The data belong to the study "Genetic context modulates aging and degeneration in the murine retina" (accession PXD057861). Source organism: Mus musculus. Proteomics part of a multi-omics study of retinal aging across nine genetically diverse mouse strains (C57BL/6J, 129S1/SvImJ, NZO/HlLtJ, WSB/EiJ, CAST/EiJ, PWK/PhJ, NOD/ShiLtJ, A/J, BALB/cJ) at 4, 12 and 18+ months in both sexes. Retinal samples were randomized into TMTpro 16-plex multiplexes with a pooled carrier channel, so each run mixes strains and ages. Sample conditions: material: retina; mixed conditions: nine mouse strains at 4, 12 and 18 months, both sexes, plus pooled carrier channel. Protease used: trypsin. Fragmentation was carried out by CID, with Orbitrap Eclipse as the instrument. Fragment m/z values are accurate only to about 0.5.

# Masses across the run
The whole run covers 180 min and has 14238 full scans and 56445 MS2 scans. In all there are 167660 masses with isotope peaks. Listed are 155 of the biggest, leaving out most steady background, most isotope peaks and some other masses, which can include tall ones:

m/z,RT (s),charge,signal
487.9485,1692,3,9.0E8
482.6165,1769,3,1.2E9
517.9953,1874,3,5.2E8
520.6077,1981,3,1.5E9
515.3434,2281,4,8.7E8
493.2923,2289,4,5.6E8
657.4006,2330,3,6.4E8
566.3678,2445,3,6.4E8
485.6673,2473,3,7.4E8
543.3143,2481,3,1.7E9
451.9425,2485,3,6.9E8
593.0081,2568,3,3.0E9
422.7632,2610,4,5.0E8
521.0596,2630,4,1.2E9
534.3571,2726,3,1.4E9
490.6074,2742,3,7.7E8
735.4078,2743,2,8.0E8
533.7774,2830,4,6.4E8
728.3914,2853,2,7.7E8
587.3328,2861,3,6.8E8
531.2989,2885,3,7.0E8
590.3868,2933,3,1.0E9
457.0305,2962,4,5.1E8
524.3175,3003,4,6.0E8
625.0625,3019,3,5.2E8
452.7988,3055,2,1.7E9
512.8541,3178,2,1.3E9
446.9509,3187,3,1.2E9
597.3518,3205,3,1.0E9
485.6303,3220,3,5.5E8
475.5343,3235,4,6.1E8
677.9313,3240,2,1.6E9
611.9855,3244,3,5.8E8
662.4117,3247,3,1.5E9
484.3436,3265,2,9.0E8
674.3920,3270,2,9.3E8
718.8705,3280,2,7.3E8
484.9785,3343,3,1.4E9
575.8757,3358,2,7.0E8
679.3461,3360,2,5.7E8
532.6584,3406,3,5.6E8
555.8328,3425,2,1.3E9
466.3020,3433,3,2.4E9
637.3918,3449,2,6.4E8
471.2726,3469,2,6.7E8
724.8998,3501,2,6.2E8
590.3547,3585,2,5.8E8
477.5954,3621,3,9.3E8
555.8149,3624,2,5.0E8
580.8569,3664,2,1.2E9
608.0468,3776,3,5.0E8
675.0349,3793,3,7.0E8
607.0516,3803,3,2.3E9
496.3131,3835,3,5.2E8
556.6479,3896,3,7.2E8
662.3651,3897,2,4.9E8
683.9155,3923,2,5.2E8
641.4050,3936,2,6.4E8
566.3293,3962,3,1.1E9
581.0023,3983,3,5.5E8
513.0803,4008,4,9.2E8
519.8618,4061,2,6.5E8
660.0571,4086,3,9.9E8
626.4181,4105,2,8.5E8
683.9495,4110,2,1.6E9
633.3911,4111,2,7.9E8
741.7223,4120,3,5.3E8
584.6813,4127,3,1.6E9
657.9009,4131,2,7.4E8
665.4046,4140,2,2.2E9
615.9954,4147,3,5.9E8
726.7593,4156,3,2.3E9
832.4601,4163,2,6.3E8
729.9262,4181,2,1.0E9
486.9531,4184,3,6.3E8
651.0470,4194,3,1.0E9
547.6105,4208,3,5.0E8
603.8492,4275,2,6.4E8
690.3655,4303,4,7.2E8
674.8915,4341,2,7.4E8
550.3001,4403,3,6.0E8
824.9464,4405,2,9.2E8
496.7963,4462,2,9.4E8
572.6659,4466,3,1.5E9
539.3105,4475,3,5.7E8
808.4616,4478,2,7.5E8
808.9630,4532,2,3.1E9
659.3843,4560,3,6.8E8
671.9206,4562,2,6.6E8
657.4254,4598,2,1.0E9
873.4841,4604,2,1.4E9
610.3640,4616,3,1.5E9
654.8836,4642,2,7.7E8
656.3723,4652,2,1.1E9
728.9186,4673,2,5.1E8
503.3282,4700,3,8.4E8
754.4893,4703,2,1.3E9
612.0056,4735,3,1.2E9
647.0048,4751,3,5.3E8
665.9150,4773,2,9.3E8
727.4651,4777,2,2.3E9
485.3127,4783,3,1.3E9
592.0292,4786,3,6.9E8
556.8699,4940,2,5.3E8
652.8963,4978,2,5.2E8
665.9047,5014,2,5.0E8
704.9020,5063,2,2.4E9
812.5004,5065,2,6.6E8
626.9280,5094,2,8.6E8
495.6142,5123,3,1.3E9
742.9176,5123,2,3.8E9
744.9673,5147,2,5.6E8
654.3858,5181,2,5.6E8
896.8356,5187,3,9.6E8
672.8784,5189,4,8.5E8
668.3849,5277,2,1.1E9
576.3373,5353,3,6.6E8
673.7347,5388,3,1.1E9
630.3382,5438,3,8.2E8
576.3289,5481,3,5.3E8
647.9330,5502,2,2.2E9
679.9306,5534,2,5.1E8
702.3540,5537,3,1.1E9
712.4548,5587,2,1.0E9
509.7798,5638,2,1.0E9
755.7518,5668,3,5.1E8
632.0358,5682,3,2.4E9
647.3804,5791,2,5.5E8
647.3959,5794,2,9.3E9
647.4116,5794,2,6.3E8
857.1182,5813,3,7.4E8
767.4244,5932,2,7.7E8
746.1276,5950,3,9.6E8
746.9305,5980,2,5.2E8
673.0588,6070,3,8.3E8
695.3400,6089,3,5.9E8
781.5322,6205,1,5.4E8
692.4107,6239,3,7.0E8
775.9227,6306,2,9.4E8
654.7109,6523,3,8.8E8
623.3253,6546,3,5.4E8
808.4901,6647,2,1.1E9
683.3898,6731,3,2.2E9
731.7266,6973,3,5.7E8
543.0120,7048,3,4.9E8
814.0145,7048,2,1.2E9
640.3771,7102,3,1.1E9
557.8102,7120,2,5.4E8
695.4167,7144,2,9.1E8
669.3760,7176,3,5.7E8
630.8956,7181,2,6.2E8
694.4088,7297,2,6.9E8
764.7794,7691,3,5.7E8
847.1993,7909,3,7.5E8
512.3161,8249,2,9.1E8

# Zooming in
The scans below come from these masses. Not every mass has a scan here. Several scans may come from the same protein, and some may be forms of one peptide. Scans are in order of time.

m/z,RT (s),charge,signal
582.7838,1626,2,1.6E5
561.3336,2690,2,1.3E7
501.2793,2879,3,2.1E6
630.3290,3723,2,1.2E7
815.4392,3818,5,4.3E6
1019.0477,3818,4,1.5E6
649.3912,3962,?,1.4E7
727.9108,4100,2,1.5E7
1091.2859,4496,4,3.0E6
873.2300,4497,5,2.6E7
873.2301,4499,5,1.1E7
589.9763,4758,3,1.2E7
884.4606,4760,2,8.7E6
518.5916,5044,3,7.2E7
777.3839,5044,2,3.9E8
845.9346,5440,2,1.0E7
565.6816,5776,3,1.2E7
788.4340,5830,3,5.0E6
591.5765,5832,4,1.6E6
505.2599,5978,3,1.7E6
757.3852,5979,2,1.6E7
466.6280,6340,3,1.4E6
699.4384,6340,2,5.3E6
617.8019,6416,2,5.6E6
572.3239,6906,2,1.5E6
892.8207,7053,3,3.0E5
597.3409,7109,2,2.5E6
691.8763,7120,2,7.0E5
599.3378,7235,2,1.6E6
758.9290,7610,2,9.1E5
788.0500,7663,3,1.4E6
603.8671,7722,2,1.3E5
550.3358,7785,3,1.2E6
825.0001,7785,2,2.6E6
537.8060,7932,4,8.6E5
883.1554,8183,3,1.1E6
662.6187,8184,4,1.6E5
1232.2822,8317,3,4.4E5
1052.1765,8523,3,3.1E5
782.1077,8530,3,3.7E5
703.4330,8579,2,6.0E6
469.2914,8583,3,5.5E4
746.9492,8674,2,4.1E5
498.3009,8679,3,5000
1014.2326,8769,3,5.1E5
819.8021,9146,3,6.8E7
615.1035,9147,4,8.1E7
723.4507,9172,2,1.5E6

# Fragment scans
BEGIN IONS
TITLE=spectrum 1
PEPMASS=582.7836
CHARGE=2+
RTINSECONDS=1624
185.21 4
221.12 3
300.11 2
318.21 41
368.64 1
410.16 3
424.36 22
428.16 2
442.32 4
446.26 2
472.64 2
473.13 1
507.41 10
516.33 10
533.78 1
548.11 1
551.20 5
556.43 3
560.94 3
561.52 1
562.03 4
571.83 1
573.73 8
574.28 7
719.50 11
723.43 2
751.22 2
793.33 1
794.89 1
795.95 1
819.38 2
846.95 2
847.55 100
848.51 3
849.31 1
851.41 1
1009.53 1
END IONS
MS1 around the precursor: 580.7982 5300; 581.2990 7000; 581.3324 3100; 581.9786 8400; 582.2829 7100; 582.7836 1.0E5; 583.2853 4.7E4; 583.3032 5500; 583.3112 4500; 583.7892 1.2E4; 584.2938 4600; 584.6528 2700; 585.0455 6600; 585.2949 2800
Proposed peptide: [+304.2071]-HGGYQPSD
Match probability: 99%
Source protein: Creatine kinase B-type (Ckb, Q04447)
Matched peaks: [(847.55, "b5"), (318.21, "y3"), (424.36, "b5 2+"), (719.50, "b4"), (507.41, "b7-H2O 2+"), (516.33, "b7 2+"), (573.73, "p-H2O 2+"), (442.32, "b1"), (221.12, "y2"), (556.43, "b3"), (848.51, "b5 M+1"), (446.26, "y4"), (723.43, "y7")]

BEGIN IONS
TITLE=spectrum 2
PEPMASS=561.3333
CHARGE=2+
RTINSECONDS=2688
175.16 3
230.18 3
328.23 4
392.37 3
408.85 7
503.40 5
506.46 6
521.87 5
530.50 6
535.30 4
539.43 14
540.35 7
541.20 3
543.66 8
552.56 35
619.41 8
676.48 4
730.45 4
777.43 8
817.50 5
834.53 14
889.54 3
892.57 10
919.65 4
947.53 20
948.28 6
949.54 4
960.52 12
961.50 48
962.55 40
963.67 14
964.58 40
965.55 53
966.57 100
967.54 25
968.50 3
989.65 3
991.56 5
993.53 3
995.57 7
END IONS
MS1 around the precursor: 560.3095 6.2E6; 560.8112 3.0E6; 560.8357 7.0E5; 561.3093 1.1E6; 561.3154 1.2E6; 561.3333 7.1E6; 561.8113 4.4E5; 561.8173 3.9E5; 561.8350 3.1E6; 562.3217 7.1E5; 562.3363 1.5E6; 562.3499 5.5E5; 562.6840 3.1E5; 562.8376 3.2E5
Proposed peptide: [+304.2071]-SNLGTGLR
Match probability: 99%
Source protein: Creatine kinase B-type (Ckb, Q04447) (or a close relative)
Matched peaks: [(552.56, "p-H2O 2+"), (947.53, "b7"), (834.53, "b6"), (777.43, "b5"), (619.41, "b3"), (506.46, "b2"), (503.40, "y5"), (817.50, "b6-NH3"), (919.65, "a7"), (676.48, "b4"), (328.23, "y3-NH3"), (730.45, "y7"), (175.16, "y1"), (392.37, "b1")]

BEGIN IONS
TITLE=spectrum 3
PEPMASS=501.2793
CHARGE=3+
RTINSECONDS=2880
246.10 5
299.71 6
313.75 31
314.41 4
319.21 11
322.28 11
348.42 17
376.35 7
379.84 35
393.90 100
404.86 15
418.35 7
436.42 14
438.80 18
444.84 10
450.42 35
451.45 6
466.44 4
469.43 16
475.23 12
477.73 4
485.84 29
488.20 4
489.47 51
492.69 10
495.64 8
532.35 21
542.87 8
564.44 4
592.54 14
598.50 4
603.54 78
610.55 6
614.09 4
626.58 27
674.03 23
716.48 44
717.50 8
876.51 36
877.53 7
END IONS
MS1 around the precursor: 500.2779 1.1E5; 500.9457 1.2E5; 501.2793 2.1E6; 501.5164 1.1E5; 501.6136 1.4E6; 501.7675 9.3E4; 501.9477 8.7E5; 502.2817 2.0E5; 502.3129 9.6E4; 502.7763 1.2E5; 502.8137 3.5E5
Proposed peptide: [+304.2071]-ALHC[+57.0215]IANVGSR
Match probability: 99%
Source protein: AP-2 complex subunit alpha-1 (Ap2a1, P17426) (or a close relative)
Matched peaks: [(393.90, "b4 2+"), (603.54, "y6"), (489.47, "b2"), (716.48, "y7"), (876.51, "y8"), (450.42, "b5 2+"), (313.75, "b3 2+"), (485.84, "b6 2+"), (626.58, "b3"), (532.35, "y5"), (438.80, "y8 2+"), (592.54, "b8 2+"), (319.21, "y3"), (495.64, "p-H2O 3+"), (717.50, "y7 M+1"), (542.87, "b7 2+"), (418.35, "y4"), (376.35, "b1"), (877.53, "y8 M+1"), (598.50, "a3")]

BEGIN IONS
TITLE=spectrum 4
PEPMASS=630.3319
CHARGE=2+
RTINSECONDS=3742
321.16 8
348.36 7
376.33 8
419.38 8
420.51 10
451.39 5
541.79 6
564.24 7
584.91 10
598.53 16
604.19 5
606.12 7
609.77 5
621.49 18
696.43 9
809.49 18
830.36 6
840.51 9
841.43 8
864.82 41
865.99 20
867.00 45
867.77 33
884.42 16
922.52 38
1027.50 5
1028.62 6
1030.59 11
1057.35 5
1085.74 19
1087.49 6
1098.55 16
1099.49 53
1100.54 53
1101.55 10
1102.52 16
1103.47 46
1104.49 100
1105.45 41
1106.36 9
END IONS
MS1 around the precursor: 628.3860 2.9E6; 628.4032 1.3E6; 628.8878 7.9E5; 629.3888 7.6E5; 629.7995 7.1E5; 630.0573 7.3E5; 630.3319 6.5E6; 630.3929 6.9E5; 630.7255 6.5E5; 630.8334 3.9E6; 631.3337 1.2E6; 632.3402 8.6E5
Proposed peptide: [+304.2071]-AC[+57.0215]C[+57.0215]LLYR
Match probability: 98%
Source protein: Tubulin alpha-1A chain (Tuba1a, P68369) (or a close relative)
Matched peaks: [(922.52, "b5"), (1085.74, "b6"), (809.49, "b4"), (621.49, "p-H2O 2+"), (884.42, "y6"), (696.43, "b3"), (376.33, "b1"), (321.16, "y2-NH3"), (348.36, "a1"), (451.39, "y3")]

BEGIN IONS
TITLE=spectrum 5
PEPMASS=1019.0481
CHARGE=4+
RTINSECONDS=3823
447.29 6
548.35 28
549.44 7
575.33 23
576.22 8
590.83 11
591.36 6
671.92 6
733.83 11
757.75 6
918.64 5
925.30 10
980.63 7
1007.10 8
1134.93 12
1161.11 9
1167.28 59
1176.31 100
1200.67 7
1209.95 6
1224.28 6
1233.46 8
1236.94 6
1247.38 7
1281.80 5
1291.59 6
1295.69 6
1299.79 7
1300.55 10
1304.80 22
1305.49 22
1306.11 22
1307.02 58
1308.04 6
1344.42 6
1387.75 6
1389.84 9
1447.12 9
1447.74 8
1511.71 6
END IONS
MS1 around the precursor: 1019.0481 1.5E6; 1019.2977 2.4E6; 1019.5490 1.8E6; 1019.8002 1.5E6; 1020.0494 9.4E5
Proposed peptide: [+304.2071]-AAQPPTETAESSQAEEEK[+304.2071]DAVDEAK[+304.2071]PK[+304.2071]
Match probability: 99%
Source protein: Neuromodulin (Gap43, P06837)
Matched peaks: [(1176.31, "b25 3+"), (1167.28, "y24 3+"), (548.35, "y2"), (575.33, "b3"), (1304.80, "b19 2+"), (1134.93, "y23 3+"), (590.83, "y5 2+"), (733.83, "y8 2+"), (1300.55, "b10"), (925.30, "y17 3+"), (1389.84, "b21 2+"), (1161.11, "y24-H2O 3+"), (1447.12, "b22 2+"), (1233.46, "y26 3+"), (576.22, "b3 M+1"), (1007.10, "y10 2+"), (1247.38, "b18 2+"), (549.44, "y2 M+1"), (980.63, "y3"), (1200.67, "y13 2+"), (447.29, "b2"), (1209.95, "y25 3+"), (1387.75, "b11"), (1511.71, "b23 2+")]

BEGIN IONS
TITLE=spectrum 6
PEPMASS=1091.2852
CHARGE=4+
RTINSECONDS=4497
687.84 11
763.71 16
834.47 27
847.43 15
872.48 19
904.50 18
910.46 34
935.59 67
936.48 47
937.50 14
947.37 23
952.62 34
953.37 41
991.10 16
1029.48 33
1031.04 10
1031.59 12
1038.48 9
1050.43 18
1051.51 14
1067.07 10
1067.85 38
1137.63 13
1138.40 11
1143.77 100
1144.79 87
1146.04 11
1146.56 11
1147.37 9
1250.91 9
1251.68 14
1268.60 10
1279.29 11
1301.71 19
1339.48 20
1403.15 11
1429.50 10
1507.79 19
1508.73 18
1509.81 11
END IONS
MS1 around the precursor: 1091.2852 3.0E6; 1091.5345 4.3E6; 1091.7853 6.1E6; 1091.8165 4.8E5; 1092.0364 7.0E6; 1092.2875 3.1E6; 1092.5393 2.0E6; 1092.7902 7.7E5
Proposed peptide: [+304.2071]-HGGYQPSDEHK[+304.2071]TDLNPDNLQGGDDLDPNYVLSSR
Match probability: 90%
Source protein: Creatine kinase B-type (Ckb, Q04447)
Matched peaks: [(935.59, "y8"), (936.48, "y8 M+1"), (952.62, "b20 3+"), (1507.79, "y14"), (872.48, "b18 3+"), (1508.73, "y14 M+1"), (1050.43, "y9"), (847.43, "b5"), (1051.51, "y9 M+1"), (1031.59, "b7"), (1146.56, "b8"), (1031.04, "b13 2+"), (1147.37, "b8 M+1"), (1038.48, "y19 2+"), (1250.91, "b17 2+ or y23-H2O 2+")]

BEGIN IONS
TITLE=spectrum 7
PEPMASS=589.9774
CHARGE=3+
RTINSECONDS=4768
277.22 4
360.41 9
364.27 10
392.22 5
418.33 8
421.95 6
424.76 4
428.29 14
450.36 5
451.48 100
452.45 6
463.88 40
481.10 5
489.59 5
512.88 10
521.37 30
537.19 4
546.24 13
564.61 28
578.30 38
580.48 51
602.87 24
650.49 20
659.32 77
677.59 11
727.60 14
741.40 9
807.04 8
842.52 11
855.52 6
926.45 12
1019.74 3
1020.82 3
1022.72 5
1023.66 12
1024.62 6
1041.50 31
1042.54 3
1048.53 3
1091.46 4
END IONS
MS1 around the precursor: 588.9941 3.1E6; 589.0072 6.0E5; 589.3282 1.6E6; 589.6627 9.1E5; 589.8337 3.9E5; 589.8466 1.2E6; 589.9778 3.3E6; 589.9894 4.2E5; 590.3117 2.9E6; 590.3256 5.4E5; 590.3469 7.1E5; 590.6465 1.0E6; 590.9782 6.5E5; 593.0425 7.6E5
Proposed peptide: [+304.2071]-LC[+57.0215]YNADFEK[+304.2071]
Match probability: 99%
Source protein: Glutathione S-transferase Mu 7 (Gstm7, Q80W21)
Matched peaks: [(451.48, "y1"), (659.32, "b8 2+"), (580.48, "y2"), (463.88, "b5 2+"), (578.30, "b2"), (1041.50, "b6"), (521.37, "b6 2+"), (650.49, "b8-H2O 2+"), (727.60, "y3"), (428.29, "b4 2+"), (926.45, "b5"), (1023.66, "b6-H2O"), (842.52, "y4"), (364.27, "y3 2+"), (741.40, "b3"), (418.33, "b1"), (452.45, "y1 M+1"), (855.52, "b4"), (421.95, "y4 2+"), (1024.62, "b6-H2O M+1"), (1042.54, "b6 M+1")]

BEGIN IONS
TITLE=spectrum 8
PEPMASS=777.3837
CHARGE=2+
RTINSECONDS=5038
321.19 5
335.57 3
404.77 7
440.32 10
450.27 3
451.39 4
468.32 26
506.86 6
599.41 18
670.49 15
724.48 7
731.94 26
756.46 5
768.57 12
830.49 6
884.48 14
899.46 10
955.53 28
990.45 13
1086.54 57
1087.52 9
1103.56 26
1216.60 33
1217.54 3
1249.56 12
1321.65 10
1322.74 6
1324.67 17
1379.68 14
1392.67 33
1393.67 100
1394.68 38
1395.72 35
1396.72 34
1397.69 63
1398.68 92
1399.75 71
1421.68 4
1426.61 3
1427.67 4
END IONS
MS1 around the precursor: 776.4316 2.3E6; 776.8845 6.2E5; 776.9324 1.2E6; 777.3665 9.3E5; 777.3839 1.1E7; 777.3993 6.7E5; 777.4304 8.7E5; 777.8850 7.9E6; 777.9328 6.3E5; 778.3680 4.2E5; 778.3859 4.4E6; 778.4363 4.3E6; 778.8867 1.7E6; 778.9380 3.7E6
Compared with scan 4, the neutral mass is about 294.10 Da heavier. Shared peaks include scan 4's y3 and y6. Shifted by that mass: that scan's b1 to 670.49 (b3 here), b3 to 990.45 (b5 here), b4 to 1103.56 (b6 here), b5 to 1216.60 (b7 here), b6 to 1379.68 (b8 here).
Proposed peptide: [+304.2071]-YMAC[+57.0215]C[+57.0215]LLYR
Match probability: 99%
Source protein: Tubulin alpha-1A chain (Tuba1a, P68369) (or a close relative)
Matched peaks: [(1086.54, "y8"), (1216.60, "b7"), (955.53, "y7"), (468.32, "b1"), (1103.56, "b6"), (599.41, "b2"), (670.49, "b3"), (1379.68, "b8"), (884.48, "y6"), (990.45, "b5"), (768.57, "p-H2O 2+"), (440.32, "a1"), (1087.52, "y8 M+1"), (724.48, "y5"), (830.49, "b4"), (321.19, "y2-NH3"), (451.39, "y3"), (1217.54, "b7 M+1")]

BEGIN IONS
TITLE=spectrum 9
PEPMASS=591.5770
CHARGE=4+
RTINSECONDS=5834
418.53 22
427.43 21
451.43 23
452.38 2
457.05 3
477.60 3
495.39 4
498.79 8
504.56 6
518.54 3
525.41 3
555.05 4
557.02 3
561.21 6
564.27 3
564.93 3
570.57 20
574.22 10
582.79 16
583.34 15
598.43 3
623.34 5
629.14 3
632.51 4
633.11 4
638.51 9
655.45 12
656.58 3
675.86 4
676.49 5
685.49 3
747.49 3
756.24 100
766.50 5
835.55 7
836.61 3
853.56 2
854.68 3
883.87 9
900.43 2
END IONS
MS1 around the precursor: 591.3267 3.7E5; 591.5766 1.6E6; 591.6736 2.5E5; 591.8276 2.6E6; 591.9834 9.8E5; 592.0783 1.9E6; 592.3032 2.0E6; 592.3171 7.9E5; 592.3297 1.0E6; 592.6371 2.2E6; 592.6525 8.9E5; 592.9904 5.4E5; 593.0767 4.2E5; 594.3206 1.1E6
Proposed peptide: [+304.2071]-RTIQFVDWC[+57.0215]PTGFK[+304.2071]
Match probability: 99%
Source protein: Tubulin alpha-1A chain (Tuba1a, P68369) (or a close relative)
Matched peaks: [(756.24, "b9 2+"), (451.43, "y1"), (427.43, "y5 2+"), (582.79, "b7 2+"), (655.45, "y3"), (638.51, "y3-NH3"), (883.87, "b12 2+"), (835.55, "y5-H2O"), (836.61, "y5-H2O M+1"), (656.58, "y3 M+1"), (598.43, "y2"), (452.38, "y1 M+1"), (853.56, "y5")]

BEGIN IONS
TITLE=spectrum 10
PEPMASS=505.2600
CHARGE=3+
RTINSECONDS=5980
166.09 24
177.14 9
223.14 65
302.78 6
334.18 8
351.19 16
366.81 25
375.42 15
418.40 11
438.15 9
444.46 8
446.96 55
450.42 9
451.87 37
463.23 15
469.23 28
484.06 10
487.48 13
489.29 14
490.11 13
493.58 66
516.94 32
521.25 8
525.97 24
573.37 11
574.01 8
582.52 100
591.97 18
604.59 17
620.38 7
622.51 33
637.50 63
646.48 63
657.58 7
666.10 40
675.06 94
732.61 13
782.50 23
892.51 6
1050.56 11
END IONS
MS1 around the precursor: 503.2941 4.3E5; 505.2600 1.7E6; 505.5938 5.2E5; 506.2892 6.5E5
Proposed peptide: [+304.2071]-LADQC[+57.0215]TGLQGF
Match probability: 99%
Source protein: Tubulin alpha-1A chain (Tuba1a, P68369) (or a close relative)
Matched peaks: [(582.52, "b8 2+"), (675.06, "b10 2+"), (223.14, "y2"), (637.50, "b9-H2O 2+"), (646.48, "b9 2+"), (446.96, "b5 2+"), (666.10, "b10-H2O 2+"), (622.51, "y6"), (516.94, "b7-H2O 2+"), (366.81, "b4 2+"), (166.09, "y1"), (525.97, "b7 2+"), (782.50, "y7"), (604.59, "b3"), (351.19, "y3"), (489.29, "b2"), (732.61, "b4"), (1050.56, "b7"), (573.37, "b8-H2O 2+"), (418.40, "b1"), (521.25, "y5"), (334.18, "y3-NH3"), (892.51, "b5")]

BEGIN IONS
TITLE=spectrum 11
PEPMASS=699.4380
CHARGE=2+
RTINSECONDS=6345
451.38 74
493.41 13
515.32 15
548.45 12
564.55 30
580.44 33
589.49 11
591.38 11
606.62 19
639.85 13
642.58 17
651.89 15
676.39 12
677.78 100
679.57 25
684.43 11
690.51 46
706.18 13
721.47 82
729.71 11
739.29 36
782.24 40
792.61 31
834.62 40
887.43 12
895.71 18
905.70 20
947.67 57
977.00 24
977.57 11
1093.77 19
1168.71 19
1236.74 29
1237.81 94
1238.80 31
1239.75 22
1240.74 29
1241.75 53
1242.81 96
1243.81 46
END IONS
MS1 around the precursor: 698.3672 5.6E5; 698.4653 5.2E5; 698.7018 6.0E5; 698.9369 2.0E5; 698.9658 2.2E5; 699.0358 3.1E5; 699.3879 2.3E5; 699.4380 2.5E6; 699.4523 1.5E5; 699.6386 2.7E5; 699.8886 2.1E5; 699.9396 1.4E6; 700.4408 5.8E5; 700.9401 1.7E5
Proposed peptide: [+304.2071]-GMLDLLK[+304.2071]
Match probability: 98%
Source protein: MAP kinase-activating death domain protein (Madd, Q80U28)
Matched peaks: [(677.78, "y3"), (721.47, "b4"), (451.38, "y1"), (947.67, "b6"), (690.51, "p-H2O 2+"), (834.62, "b5"), (792.61, "y4"), (564.55, "y2"), (905.70, "y5"), (606.62, "b3"), (493.41, "b2")]

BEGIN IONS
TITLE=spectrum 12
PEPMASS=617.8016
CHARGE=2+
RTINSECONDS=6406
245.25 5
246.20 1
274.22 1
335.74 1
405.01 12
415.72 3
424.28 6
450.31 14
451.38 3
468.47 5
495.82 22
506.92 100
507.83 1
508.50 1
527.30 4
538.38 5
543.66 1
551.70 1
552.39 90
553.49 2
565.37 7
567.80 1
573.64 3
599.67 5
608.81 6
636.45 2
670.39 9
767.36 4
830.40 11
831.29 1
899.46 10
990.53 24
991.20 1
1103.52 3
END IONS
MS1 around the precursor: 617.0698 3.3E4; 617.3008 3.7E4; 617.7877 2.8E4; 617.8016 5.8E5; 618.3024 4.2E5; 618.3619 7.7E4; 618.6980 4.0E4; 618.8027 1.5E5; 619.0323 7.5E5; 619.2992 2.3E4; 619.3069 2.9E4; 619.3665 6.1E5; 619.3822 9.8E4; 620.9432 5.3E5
Against scan 8, this peptide measures about 319.16 Da lighter. Shared peaks include that scan's b1, b3, b4, b5 and b6. Moved by the same mass: scan 8's y5 to 405.01 (y3 here), y6 to 565.37 (y4 here), y8 to 767.36 (y6 here).
Proposed peptide: [+304.2071]-YMAC[+57.0215]C[+57.0215]LL
Match probability: 99%
Source protein: Tubulin alpha-1A chain (Tuba1a, P68369) (or a close relative)
Matched peaks: [(990.53, "b5"), (405.01, "y3"), (830.40, "b4"), (670.39, "b3"), (565.37, "y4"), (608.81, "p-H2O 2+"), (245.25, "y2"), (468.47, "b1"), (767.36, "y6"), (1103.52, "b6"), (831.29, "b4 M+1")]

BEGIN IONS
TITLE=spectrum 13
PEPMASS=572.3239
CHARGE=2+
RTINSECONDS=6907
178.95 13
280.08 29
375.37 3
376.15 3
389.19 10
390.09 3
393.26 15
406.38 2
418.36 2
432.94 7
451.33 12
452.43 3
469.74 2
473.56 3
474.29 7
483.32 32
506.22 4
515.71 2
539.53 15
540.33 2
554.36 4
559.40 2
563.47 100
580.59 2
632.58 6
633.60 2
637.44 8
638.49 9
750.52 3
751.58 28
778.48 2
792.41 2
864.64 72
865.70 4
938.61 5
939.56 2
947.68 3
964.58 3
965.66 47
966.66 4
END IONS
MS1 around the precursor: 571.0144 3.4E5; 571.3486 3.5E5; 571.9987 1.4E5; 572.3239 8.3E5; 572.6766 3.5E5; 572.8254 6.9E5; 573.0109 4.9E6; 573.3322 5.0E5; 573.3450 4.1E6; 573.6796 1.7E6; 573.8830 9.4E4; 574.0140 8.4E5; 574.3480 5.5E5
Proposed peptide: [+304.2071]-LGYILTC[+57.0215]
Match probability: 99%
Source protein: Creatine kinase B-type (Ckb, Q04447) (or a close relative)
Matched peaks: [(563.47, "p-H2O 2+"), (864.64, "b5"), (965.66, "b6"), (280.08, "y2"), (751.58, "b4"), (393.26, "y3"), (178.95, "y1"), (638.49, "b3"), (865.70, "b5 M+1"), (966.66, "b6 M+1"), (506.22, "y4"), (375.37, "y3-H2O"), (947.68, "b6-H2O"), (418.36, "b1")]

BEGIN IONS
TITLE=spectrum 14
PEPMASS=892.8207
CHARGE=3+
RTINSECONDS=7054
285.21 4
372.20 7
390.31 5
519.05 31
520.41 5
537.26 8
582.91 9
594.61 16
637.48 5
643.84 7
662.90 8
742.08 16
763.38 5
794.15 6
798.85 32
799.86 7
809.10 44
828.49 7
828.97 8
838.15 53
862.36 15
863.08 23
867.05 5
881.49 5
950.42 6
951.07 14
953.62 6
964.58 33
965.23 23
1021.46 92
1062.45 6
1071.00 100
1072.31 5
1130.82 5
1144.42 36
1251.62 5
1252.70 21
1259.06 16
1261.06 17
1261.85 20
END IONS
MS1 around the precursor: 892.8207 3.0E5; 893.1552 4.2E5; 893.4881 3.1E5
Proposed peptide: [+304.2071]-K[+304.2071]LADQC[+57.0215]TGLQGFLVFHSF
Match probability: 99%
Source protein: Tubulin alpha-1A chain (Tuba1a, P68369) (or a close relative)
Matched peaks: [(1071.00, "b14 2+"), (1021.46, "b13 2+"), (838.15, "b17 3+"), (809.10, "b16 3+"), (1144.42, "b15 2+"), (964.58, "b12 2+"), (798.85, "b9 2+"), (519.05, "b4 2+"), (742.08, "b8 2+"), (862.36, "b10 2+"), (582.91, "b5 2+"), (662.90, "b6 2+"), (537.26, "y4"), (372.20, "y3-H2O"), (953.62, "y8"), (390.31, "y3"), (1251.62, "y11")]

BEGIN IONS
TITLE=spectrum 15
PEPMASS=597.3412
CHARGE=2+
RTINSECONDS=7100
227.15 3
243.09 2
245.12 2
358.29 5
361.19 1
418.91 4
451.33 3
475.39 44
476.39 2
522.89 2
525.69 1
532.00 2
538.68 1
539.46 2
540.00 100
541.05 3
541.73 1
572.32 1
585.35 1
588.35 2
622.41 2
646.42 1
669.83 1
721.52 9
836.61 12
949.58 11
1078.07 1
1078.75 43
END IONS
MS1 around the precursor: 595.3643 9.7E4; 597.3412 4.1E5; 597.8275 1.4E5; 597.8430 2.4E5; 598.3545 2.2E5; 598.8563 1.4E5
Proposed peptide: [+304.2071]-AVFVDLEP
Match probability: 99%
Source protein: Tubulin alpha-1A chain (Tuba1a, P68369) (or a close relative)
Matched peaks: [(475.39, "b2"), (1078.75, "b7"), (836.61, "b5"), (949.58, "b6"), (721.52, "b4"), (358.29, "y3"), (227.15, "y2-H2O"), (245.12, "y2"), (476.39, "b2 M+1"), (588.35, "p-H2O 2+"), (622.41, "b3")]

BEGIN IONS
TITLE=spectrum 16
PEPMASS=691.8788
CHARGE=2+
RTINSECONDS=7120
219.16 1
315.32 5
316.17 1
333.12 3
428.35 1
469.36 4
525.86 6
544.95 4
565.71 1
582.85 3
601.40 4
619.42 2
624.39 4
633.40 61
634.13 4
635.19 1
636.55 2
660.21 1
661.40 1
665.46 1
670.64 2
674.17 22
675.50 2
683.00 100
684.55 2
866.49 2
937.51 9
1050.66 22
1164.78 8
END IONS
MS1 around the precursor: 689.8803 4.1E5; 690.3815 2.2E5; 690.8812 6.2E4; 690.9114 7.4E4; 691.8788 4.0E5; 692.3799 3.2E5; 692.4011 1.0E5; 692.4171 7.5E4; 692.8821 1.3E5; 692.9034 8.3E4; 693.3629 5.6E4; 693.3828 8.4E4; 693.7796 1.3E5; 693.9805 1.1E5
Proposed peptide: [+304.2071]-FLADDALNTV
Match probability: 99%
Source protein: Epithelial discoidin domain-containing receptor 1 (Ddr1, Q03146)
Matched peaks: [(683.00, "p-H2O 2+"), (1050.66, "b7"), (937.51, "b6"), (1164.78, "b8"), (315.32, "y3-H2O"), (333.12, "y3"), (619.42, "b3-NH3"), (866.49, "b5"), (219.16, "y2")]

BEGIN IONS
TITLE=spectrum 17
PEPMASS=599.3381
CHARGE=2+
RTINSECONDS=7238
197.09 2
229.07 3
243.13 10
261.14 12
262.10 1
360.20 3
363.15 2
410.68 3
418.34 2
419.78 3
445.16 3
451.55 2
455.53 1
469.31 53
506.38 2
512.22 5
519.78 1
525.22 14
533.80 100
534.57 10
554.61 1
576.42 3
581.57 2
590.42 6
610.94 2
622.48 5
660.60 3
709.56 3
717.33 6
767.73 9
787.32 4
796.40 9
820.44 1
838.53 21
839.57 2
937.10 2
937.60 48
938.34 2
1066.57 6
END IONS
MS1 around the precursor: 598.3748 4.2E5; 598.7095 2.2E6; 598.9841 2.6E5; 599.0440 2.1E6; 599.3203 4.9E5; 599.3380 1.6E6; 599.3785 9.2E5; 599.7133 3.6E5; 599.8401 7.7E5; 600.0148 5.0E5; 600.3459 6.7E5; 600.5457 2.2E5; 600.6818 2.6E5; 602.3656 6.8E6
Proposed peptide: [+304.2071]-LGFSEVEL
Match probability: 99%
Source protein: Creatine kinase B-type (Ckb, Q04447)
Matched peaks: [(937.60, "b6"), (838.53, "b5"), (261.14, "y2"), (243.13, "y2-H2O"), (1066.57, "b7"), (590.42, "p-H2O 2+"), (622.48, "b3"), (360.20, "y3"), (576.42, "y5"), (709.56, "b4"), (418.34, "b1"), (839.57, "b5 M+1")]

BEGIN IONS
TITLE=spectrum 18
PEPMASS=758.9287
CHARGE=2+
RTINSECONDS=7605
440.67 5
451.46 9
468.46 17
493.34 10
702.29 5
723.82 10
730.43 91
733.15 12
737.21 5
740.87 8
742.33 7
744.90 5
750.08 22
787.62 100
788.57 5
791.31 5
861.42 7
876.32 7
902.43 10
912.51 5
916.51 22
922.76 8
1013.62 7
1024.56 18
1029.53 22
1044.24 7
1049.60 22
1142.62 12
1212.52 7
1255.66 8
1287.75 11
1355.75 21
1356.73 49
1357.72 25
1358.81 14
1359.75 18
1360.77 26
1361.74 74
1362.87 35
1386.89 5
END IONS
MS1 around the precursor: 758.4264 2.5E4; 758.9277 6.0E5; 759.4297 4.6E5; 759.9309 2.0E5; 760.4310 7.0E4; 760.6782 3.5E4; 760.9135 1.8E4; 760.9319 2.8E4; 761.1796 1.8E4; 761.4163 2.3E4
Proposed peptide: [+304.2071]-YFDWILISR
Match probability: 99%
Source protein: Phosphatidylinositol-3-phosphatase SAC1 (Sacm1l, Q9EP69)
Matched peaks: [(787.62, "y6"), (730.43, "b3"), (750.08, "p-H2O 2+"), (1049.60, "y8"), (916.51, "b4"), (1029.53, "b5"), (468.46, "b1"), (1142.62, "b6"), (902.43, "y7"), (1255.66, "b7"), (788.57, "y6 M+1"), (702.29, "a3")]

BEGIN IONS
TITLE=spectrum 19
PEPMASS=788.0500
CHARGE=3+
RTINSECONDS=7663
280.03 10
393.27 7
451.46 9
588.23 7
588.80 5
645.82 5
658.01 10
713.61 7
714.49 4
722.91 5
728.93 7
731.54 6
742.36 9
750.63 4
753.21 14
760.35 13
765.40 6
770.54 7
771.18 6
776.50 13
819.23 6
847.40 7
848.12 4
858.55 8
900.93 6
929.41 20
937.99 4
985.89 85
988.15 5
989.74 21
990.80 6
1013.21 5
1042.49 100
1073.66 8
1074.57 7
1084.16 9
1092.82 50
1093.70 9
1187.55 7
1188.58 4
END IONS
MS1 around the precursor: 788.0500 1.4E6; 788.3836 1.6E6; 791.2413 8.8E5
Proposed peptide: [+304.2071]-NYEFMWNPHLGYILTC[+57.0215]
Match probability: 99%
Source protein: Creatine kinase B-type (Ckb, Q04447)
Matched peaks: [(1042.49, "b14 2+"), (985.89, "b13 2+"), (1092.82, "b15 2+"), (989.74, "b5"), (929.41, "b12 2+"), (753.21, "y12 2+"), (280.03, "y2"), (858.55, "b4"), (1073.66, "y9"), (393.27, "y3"), (847.40, "b11 2+"), (1187.55, "y10"), (990.80, "b5 M+1"), (819.23, "b10 2+"), (1188.58, "y10 M+1")]

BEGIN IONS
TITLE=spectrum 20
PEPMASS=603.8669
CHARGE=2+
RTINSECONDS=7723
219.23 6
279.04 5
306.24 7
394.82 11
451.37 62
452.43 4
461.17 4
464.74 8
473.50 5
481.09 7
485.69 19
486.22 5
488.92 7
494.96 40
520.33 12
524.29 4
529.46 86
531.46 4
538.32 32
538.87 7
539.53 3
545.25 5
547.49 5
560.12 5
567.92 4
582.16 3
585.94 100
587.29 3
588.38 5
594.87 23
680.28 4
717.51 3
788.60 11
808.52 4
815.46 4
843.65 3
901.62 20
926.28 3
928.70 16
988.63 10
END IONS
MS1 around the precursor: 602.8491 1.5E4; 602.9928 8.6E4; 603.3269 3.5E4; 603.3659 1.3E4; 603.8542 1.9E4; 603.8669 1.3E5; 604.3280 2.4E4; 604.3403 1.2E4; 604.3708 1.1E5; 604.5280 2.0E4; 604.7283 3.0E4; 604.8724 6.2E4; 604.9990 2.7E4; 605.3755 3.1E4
Proposed peptide: [+304.2071]-LAVEALSSL
Match probability: 90%
Source protein: Creatine kinase B-type (Ckb, Q04447)
Matched peaks: [(594.87, "p-H2O 2+"), (901.62, "b6"), (788.60, "b5"), (988.63, "b7"), (306.24, "y3"), (219.23, "y2"), (588.38, "b3"), (717.51, "b4")]

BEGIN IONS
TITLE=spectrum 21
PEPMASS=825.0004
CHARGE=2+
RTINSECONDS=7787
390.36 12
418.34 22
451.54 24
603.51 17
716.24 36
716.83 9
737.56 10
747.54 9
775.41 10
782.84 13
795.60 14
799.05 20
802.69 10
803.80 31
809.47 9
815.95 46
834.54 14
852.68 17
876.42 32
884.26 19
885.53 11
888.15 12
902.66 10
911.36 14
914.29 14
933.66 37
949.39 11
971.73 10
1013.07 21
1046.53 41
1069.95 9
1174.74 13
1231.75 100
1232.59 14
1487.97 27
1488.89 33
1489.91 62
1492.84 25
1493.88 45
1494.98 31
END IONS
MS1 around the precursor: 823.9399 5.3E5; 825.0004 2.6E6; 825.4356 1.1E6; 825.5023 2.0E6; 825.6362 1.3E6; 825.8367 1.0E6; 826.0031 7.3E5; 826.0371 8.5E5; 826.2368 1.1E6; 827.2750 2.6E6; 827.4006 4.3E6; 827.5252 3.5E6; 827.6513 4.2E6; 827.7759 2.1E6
Proposed peptide: [+304.2071]-IGQIVSSITASLR
Match probability: 99%
Source protein: Tubulin alpha-1A chain (Tuba1a, P68369) (or a close relative)
Matched peaks: [(1231.75, "y12"), (815.95, "p-H2O 2+"), (1046.53, "y10"), (933.66, "y9"), (716.24, "b4"), (418.34, "b1"), (603.51, "b3"), (1232.59, "y12 M+1"), (834.54, "y8"), (1174.74, "y11"), (390.36, "a1"), (885.53, "b6-NH3"), (971.73, "b7-H2O"), (902.66, "b6"), (747.54, "y7")]

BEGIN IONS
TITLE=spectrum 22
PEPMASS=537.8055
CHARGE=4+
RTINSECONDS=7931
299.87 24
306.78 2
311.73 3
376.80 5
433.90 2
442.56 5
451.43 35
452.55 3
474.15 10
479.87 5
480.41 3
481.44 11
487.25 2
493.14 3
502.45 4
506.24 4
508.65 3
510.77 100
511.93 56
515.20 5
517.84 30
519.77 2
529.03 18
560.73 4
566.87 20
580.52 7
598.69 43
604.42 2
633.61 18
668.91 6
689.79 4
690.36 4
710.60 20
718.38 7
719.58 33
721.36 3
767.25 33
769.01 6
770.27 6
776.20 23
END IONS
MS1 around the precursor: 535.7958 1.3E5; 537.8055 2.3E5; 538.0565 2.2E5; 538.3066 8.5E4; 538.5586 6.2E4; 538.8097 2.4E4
Proposed peptide: [+304.2071]-FC[+57.0215]TGLT[-18.0106]QIETLFK[+304.2071]
Match probability: 50%
Could also be: [+304.2071]-FC[+57.0215]TGLTQIE[-18.0106]TLFK[+304.2071] - 20%; [+304.2071]-FC[+57.0215]T[-18.0106]GLTQIETLFK[+304.2071] - 5%
Localization is not certain.
Source protein: Creatine kinase B-type (Ckb, Q04447), if the peptide is right
Matched peaks (top candidate): [(598.69, "y2"), (451.43, "y1"), (719.58, "b10 2+"), (767.25, "b11-H2O 2+"), (299.87, "y2 2+"), (776.20, "b11 2+"), (710.60, "b10-H2O 2+"), (633.61, "y8 2+"), (769.01, "y11 2+"), (604.42, "b8 2+")]

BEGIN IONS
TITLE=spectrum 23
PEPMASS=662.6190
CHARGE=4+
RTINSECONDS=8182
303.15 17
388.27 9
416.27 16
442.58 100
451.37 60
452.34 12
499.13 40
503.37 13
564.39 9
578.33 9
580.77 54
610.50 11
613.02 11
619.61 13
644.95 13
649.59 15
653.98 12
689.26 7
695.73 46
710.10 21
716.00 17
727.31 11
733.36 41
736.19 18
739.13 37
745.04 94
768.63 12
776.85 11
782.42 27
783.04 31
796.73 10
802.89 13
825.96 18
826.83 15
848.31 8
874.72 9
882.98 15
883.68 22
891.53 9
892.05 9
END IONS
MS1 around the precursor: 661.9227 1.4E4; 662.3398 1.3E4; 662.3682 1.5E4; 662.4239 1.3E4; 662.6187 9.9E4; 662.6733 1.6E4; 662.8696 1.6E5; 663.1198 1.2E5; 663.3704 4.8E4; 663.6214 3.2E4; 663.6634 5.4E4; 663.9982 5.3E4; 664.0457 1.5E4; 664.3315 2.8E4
Proposed peptide: [+42.0106]-MELSDANLQTLTEYLK[+304.2071]K[+304.2071]
Match probability: 99%
Source protein: Exportin-2 (Cse1l, Q9ERK4)
Matched peaks: [(442.58, "y2 2+"), (745.04, "b13 2+"), (451.37, "y1"), (695.73, "y6 2+"), (499.13, "y3 2+"), (883.68, "y2"), (303.15, "b2"), (416.27, "b3"), (882.98, "b15 2+"), (644.95, "y5 2+"), (802.89, "y8 2+"), (503.37, "b4"), (452.34, "y1 M+1"), (388.27, "a3"), (578.33, "y9 3+"), (564.39, "b10-H2O 2+"), (689.26, "b6")]

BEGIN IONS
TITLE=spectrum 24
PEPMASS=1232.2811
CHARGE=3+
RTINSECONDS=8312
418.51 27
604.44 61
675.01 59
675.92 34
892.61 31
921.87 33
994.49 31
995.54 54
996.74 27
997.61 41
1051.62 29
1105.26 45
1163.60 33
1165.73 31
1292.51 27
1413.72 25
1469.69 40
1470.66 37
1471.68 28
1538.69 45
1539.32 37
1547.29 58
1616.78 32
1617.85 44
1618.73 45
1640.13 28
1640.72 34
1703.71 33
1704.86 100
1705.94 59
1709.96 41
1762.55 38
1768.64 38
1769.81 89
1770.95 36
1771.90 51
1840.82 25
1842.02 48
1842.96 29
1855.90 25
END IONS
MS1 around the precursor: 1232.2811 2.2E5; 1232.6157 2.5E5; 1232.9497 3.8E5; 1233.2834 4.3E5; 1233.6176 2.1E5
Compared with scan 10, this peptide measures about 2181.06 Da heavier. Recurring here: that scan's b1, b3 and b5.
Proposed peptide: [+304.2071]-LADQC[+57.0215]TGLQGFLVFHSFGGGTGSGFTSLLMER
Match probability: 90%
Source protein: Tubulin alpha-1A chain (Tuba1a, P68369) (or a close relative)
Matched peaks: [(604.44, "b3"), (1469.69, "y15"), (1470.66, "y15 M+1"), (1703.71, "y17"), (1163.60, "b8"), (1616.78, "y16"), (994.49, "y19 2+"), (892.61, "b5"), (418.51, "b1"), (1840.82, "y18")]

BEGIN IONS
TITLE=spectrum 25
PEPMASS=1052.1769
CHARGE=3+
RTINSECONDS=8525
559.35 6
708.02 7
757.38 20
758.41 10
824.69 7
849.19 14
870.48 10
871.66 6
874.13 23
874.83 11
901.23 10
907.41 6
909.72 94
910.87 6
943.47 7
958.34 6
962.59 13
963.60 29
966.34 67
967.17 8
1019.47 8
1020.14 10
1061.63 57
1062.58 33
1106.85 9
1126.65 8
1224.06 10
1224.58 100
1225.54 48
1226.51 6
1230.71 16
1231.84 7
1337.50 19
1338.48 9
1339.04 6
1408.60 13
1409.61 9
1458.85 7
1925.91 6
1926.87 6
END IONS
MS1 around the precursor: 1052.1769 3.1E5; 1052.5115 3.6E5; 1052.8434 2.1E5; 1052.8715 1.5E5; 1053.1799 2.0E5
Proposed peptide: [+304.2071]-ASSPNST[-18.0106]VSNNSTEGFGGIMSFASSLYR
Match probability: 10%
Could also be: [+304.2071]-ASSPNS[-18.0106]TVSNNSTEGFGGIMSFASSLYR - 5%; [+304.2071]-AS[-18.0106]SPNSTVSNNSTEGFGGIMSFASSLYR - 5%; [+304.2071]-ASS[-18.0106]PNSTVSNNSTEGFGGIMSFASSLYR - 5%
Localization is not certain.
Source protein: MAP kinase-activating death domain protein (Madd, Q80U28), if the peptide is right
Matched peaks (top candidate): [(1061.63, "y9"), (1062.58, "y9 M+1"), (1337.50, "y26-H2O 2+"), (962.59, "y18 2+ or b17 2+"), (1019.47, "y19 2+"), (559.35, "b9 2+")]

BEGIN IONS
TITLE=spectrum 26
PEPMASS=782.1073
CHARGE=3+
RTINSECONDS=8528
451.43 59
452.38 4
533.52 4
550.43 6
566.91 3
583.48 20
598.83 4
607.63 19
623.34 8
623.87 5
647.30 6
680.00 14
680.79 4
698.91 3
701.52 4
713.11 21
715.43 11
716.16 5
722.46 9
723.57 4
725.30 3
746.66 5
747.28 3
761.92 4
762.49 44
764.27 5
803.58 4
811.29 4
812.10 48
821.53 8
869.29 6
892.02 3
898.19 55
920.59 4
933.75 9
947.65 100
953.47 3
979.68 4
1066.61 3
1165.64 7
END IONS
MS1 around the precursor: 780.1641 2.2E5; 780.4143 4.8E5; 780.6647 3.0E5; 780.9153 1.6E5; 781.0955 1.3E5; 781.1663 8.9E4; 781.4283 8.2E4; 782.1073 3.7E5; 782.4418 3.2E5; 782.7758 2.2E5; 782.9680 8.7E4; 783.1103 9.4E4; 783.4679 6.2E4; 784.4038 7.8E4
Proposed peptide: [+304.2071]-GFSEVELVQMVVDGVK[+304.2071]
Match probability: 99%
Source protein: Creatine kinase B-type (Ckb, Q04447)
Matched peaks: [(947.65, "b15 2+"), (451.43, "y1"), (898.19, "b14 2+"), (812.10, "b12 2+"), (762.49, "b11 2+"), (713.11, "b10 2+"), (583.48, "b8 2+"), (607.63, "y3"), (722.46, "y4"), (821.53, "y5"), (1165.64, "b8"), (647.30, "b9 2+"), (550.43, "y2"), (723.57, "y4 M+1"), (452.38, "y1 M+1"), (920.59, "y6"), (725.30, "b4"), (1066.61, "b7"), (953.47, "b6")]

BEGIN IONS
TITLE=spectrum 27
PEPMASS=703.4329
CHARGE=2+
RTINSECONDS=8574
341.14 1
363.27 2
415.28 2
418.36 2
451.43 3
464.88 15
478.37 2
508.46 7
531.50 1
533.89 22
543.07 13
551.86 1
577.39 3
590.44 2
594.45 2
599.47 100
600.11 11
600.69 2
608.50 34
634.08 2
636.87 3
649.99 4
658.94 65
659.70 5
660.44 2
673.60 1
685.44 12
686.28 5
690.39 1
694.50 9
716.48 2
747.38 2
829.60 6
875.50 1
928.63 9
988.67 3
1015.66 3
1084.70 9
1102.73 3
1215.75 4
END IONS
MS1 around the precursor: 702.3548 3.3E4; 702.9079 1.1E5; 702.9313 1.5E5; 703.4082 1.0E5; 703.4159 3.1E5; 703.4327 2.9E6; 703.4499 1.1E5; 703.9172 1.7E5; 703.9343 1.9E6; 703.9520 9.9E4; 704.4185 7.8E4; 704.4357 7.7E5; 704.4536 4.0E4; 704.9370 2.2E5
Proposed peptide: [+304.2071]-LIGQIVSSITA
Match probability: 90%
Source protein: Tubulin alpha-1A chain (Tuba1a, P68369) (or a close relative)
Matched peaks: [(1084.70, "b8-H2O"), (694.50, "p-H2O 2+"), (928.63, "b6"), (829.60, "b5"), (1215.75, "b9"), (577.39, "y6"), (1015.66, "b7"), (988.67, "y10"), (1102.73, "b8"), (418.36, "b1"), (478.37, "y5"), (716.48, "b4")]

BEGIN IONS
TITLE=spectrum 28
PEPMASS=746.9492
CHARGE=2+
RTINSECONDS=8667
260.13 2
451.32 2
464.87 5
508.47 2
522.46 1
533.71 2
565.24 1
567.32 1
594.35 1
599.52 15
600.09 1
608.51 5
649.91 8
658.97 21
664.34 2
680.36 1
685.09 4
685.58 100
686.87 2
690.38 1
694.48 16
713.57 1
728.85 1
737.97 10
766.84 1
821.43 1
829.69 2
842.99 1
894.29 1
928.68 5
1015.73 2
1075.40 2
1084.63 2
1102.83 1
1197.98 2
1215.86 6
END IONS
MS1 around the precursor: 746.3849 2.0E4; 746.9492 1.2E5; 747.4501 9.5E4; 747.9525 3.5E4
Against scan 27, this peptide measures about 87.03 Da heavier. The peaks in common include scan 27's b6, b7 and b9.
Proposed peptide: [+304.2071]-LIGQIVSSITAS
Match probability: 90%
Source protein: Tubulin alpha-1A chain (Tuba1a, P68369) (or a close relative)
Matched peaks: [(737.97, "p-H2O 2+"), (1215.86, "b9"), (928.68, "b6"), (1015.73, "b7")]

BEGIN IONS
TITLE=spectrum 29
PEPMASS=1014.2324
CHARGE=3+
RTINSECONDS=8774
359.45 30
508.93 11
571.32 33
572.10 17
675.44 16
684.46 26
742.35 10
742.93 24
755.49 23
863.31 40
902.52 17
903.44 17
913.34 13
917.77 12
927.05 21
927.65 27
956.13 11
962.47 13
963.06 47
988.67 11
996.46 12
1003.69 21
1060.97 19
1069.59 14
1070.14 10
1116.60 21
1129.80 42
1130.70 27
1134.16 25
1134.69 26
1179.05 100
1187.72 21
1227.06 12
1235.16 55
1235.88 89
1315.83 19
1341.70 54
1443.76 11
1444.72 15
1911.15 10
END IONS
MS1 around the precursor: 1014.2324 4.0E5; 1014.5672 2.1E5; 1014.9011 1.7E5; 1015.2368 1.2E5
Proposed peptide: [+304.2071]-RVDIEVLPQELQQALTFALPDPSR picked at isotope +1
Match probability: 99%
Source protein: MAP kinase-activating death domain protein (Madd, Q80U28)
Matched peaks: [(1179.05, "b18 2+"), (1235.16, "b19 2+"), (1341.70, "b21 2+"), (1129.80, "b7"), (863.31, "b12 2+"), (571.32, "y5"), (359.45, "y3"), (1130.70, "b7 M+1"), (684.46, "y6"), (1134.16, "b17-H2O 2+"), (755.49, "y7"), (1187.72, "y11"), (1116.60, "y10"), (927.05, "b13 2+"), (1003.69, "y9"), (1060.97, "b16-H2O 2+"), (1315.83, "y12"), (902.52, "y8"), (675.44, "b3"), (1069.59, "b16 2+"), (962.47, "b14 2+"), (956.13, "y17 2+"), (1443.76, "y13"), (508.93, "b6 2+"), (988.67, "a6"), (1911.15, "y17")]

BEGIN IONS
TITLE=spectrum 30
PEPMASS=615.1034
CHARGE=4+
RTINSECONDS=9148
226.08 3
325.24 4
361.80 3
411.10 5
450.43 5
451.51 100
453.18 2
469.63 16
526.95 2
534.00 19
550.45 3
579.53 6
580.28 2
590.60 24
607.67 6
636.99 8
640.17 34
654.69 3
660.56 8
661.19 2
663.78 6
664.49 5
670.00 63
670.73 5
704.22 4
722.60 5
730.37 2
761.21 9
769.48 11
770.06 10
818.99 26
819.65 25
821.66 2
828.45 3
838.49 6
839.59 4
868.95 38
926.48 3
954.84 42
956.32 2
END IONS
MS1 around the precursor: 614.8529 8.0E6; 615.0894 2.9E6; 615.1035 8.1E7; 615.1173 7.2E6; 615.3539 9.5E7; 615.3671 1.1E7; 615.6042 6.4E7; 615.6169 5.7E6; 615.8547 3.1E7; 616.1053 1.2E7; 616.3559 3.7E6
Compared with scan 26, the neutral mass is about 113.08 Da heavier. The peaks in common include scan 26's y1, y2, y3, y4 and y5. Moved by the same mass, divided by the ion's charge: that scan's b4 to 838.49 (b5 here), b9 2+ to 704.22 (b10 2+ here), b10 2+ to 769.48 (b11 2+ here), b11 2+ to 818.99 (b12 2+ here), b12 2+ to 868.95 (b13 2+ here).
Proposed peptide: [+304.2071]-LGFSEVELVQMVVDGVK[+304.2071]
Match probability: 99%
Source protein: Creatine kinase B-type (Ckb, Q04447)
Matched peaks: [(451.51, "y1"), (954.84, "b15 2+"), (868.95, "b13 2+"), (640.17, "y9 2+ or b9 2+"), (818.99, "b12 2+"), (590.60, "y8 2+ or b8 2+"), (534.00, "b7 2+"), (469.63, "b6 2+"), (769.48, "b11 2+"), (761.21, "y11 2+"), (607.67, "y3"), (838.49, "b5"), (722.60, "y4"), (704.22, "b10 2+"), (839.59, "b5 M+1"), (550.45, "y2"), (821.66, "y5")]

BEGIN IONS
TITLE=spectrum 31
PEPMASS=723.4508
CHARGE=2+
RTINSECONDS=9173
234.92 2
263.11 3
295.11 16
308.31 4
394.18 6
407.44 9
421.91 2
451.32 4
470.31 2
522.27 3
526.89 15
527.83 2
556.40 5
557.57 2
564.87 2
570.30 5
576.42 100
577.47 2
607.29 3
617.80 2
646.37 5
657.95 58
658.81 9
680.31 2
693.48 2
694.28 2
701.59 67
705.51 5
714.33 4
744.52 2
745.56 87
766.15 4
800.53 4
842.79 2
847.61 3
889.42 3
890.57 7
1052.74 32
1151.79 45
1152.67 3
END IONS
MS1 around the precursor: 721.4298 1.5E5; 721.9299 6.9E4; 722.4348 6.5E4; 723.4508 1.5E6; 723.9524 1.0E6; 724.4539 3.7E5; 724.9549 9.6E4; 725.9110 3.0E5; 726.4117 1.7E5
Proposed peptide: [+304.2071]-VLEVPPIVYL
Match probability: 99%
Source protein: Cytosolic acyl coenzyme A thioester hydrolase (Acot7, Q91V12)
Matched peaks: [(745.56, "b4"), (701.59, "y6"), (1151.79, "b8"), (1052.74, "b7"), (295.11, "y2"), (394.18, "y3"), (646.37, "b3"), (800.53, "y7"), (1152.67, "b8 M+1"), (842.79, "b5")]

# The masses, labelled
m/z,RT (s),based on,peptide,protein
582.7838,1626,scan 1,[+304.2071]-HGGYQPSD,Ckb
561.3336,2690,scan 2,[+304.2071]-SNLGTGLR,Ckb (or a close relative)
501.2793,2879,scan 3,[+304.2071]-ALHC[+57.0215]IANVGSR,Ap2a1 (or a close relative)
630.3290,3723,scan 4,[+304.2071]-AC[+57.0215]C[+57.0215]LLYR,Tuba1a (or a close relative)
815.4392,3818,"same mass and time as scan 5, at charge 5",[+304.2071]-AAQPPTETAESSQAEEEK[+304.2071]DAVDEAK[+304.2071]PK[+304.2071],Gap43
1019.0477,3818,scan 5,[+304.2071]-AAQPPTETAESSQAEEEK[+304.2071]DAVDEAK[+304.2071]PK[+304.2071],Gap43
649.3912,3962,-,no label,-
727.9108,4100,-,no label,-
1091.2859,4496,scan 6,[+304.2071]-HGGYQPSDEHK[+304.2071]TDLNPDNLQGGDDLDPNYVLSSR,Ckb
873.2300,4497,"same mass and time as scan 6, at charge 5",[+304.2071]-HGGYQPSDEHK[+304.2071]TDLNPDNLQGGDDLDPNYVLSSR,Ckb
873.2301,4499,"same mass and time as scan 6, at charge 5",[+304.2071]-HGGYQPSDEHK[+304.2071]TDLNPDNLQGGDDLDPNYVLSSR,Ckb
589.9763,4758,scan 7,[+304.2071]-LC[+57.0215]YNADFEK[+304.2071],Gstm7
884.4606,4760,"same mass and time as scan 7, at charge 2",[+304.2071]-LC[+57.0215]YNADFEK[+304.2071],Gstm7
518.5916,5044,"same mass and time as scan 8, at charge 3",[+304.2071]-YMAC[+57.0215]C[+57.0215]LLYR,Tuba1a (or a close relative)
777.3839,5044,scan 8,[+304.2071]-YMAC[+57.0215]C[+57.0215]LLYR,Tuba1a (or a close relative)
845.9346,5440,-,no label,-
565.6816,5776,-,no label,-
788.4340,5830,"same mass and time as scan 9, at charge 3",[+304.2071]-RTIQFVDWC[+57.0215]PTGFK[+304.2071],Tuba1a (or a close relative)
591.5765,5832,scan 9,[+304.2071]-RTIQFVDWC[+57.0215]PTGFK[+304.2071],Tuba1a (or a close relative)
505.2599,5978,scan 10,[+304.2071]-LADQC[+57.0215]TGLQGF,Tuba1a (or a close relative)
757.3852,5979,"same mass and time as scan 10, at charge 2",[+304.2071]-LADQC[+57.0215]TGLQGF,Tuba1a (or a close relative)
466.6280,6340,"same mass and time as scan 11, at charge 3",[+304.2071]-GMLDLLK[+304.2071],Madd
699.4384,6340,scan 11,[+304.2071]-GMLDLLK[+304.2071],Madd
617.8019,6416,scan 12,[+304.2071]-YMAC[+57.0215]C[+57.0215]LL,Tuba1a (or a close relative)
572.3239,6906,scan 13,[+304.2071]-LGYILTC[+57.0215],Ckb (or a close relative)
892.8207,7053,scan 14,[+304.2071]-K[+304.2071]LADQC[+57.0215]TGLQGFLVFHSF,Tuba1a (or a close relative)
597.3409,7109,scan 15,[+304.2071]-AVFVDLEP,Tuba1a (or a close relative)
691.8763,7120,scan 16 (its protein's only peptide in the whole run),[+304.2071]-FLADDALNTV,Ddr1 (rests on one peptide)
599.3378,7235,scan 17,[+304.2071]-LGFSEVEL,Ckb
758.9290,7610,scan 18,[+304.2071]-YFDWILISR,Sacm1l
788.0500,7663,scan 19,[+304.2071]-NYEFMWNPHLGYILTC[+57.0215],Ckb
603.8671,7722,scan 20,[+304.2071]-LAVEALSSL,Ckb
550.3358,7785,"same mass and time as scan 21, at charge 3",[+304.2071]-IGQIVSSITASLR,Tuba1a (or a close relative)
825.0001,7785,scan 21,[+304.2071]-IGQIVSSITASLR,Tuba1a (or a close relative)
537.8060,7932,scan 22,[+304.2071]-FC[+57.0215]TGLT[-18.0106]QIETLFK[+304.2071] (uncertain),"Ckb, if the peptide is right"
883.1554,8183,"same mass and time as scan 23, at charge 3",[+42.0106]-MELSDANLQTLTEYLK[+304.2071]K[+304.2071],Cse1l
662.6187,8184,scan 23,[+42.0106]-MELSDANLQTLTEYLK[+304.2071]K[+304.2071],Cse1l
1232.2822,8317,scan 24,[+304.2071]-LADQC[+57.0215]TGLQGFLVFHSFGGGTGSGFTSLLMER,Tuba1a (or a close relative)
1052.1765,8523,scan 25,[+304.2071]-ASSPNST[-18.0106]VSNNSTEGFGGIMSFASSLYR (only a guess),"Madd, if the peptide is right"
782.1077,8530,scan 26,[+304.2071]-GFSEVELVQMVVDGVK[+304.2071],Ckb
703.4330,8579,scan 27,[+304.2071]-LIGQIVSSITA,Tuba1a (or a close relative)
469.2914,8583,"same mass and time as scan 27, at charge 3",[+304.2071]-LIGQIVSSITA,Tuba1a (or a close relative)
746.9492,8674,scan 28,[+304.2071]-LIGQIVSSITAS,Tuba1a (or a close relative)
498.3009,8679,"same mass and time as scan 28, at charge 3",[+304.2071]-LIGQIVSSITAS,Tuba1a (or a close relative)
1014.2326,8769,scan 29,[+304.2071]-RVDIEVLPQELQQALTFALPDPSR picked at isotope +1,Madd
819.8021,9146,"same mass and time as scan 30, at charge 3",[+304.2071]-LGFSEVELVQMVVDGVK[+304.2071],Ckb
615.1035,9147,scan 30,[+304.2071]-LGFSEVELVQMVVDGVK[+304.2071],Ckb
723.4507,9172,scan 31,[+304.2071]-VLEVPPIVYL,Acot7

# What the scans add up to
- Scans 1, 2, 6, 13, 17, 19, 20, 26 and 30: 9 peptides of Creatine kinase B-type (Ckb, Q04447). These scans cover residues 97-130, 157-165, 268-283, 285-292 and 342-358 of its 381 residues. 2 of the peptides could also come from a close relative. Scan 22 may belong here too.
- Scans 4, 8, 9, 10, 12, 14, 15, 21, 24, 27 and 28: 11 peptides of Tubulin alpha-1A chain (Tuba1a, P68369). These scans cover residues 65-72, 124-156, 230-243, 312-320 and 339-352 of its 451 residues. Each could also come from a close relative.
- Scans 11 and 29: 2 peptides of MAP kinase-activating death domain protein (Madd, Q80U28). These scans cover residues 265-288 and 1009-1015 of its 1577 residues. Scan 25 may belong here too.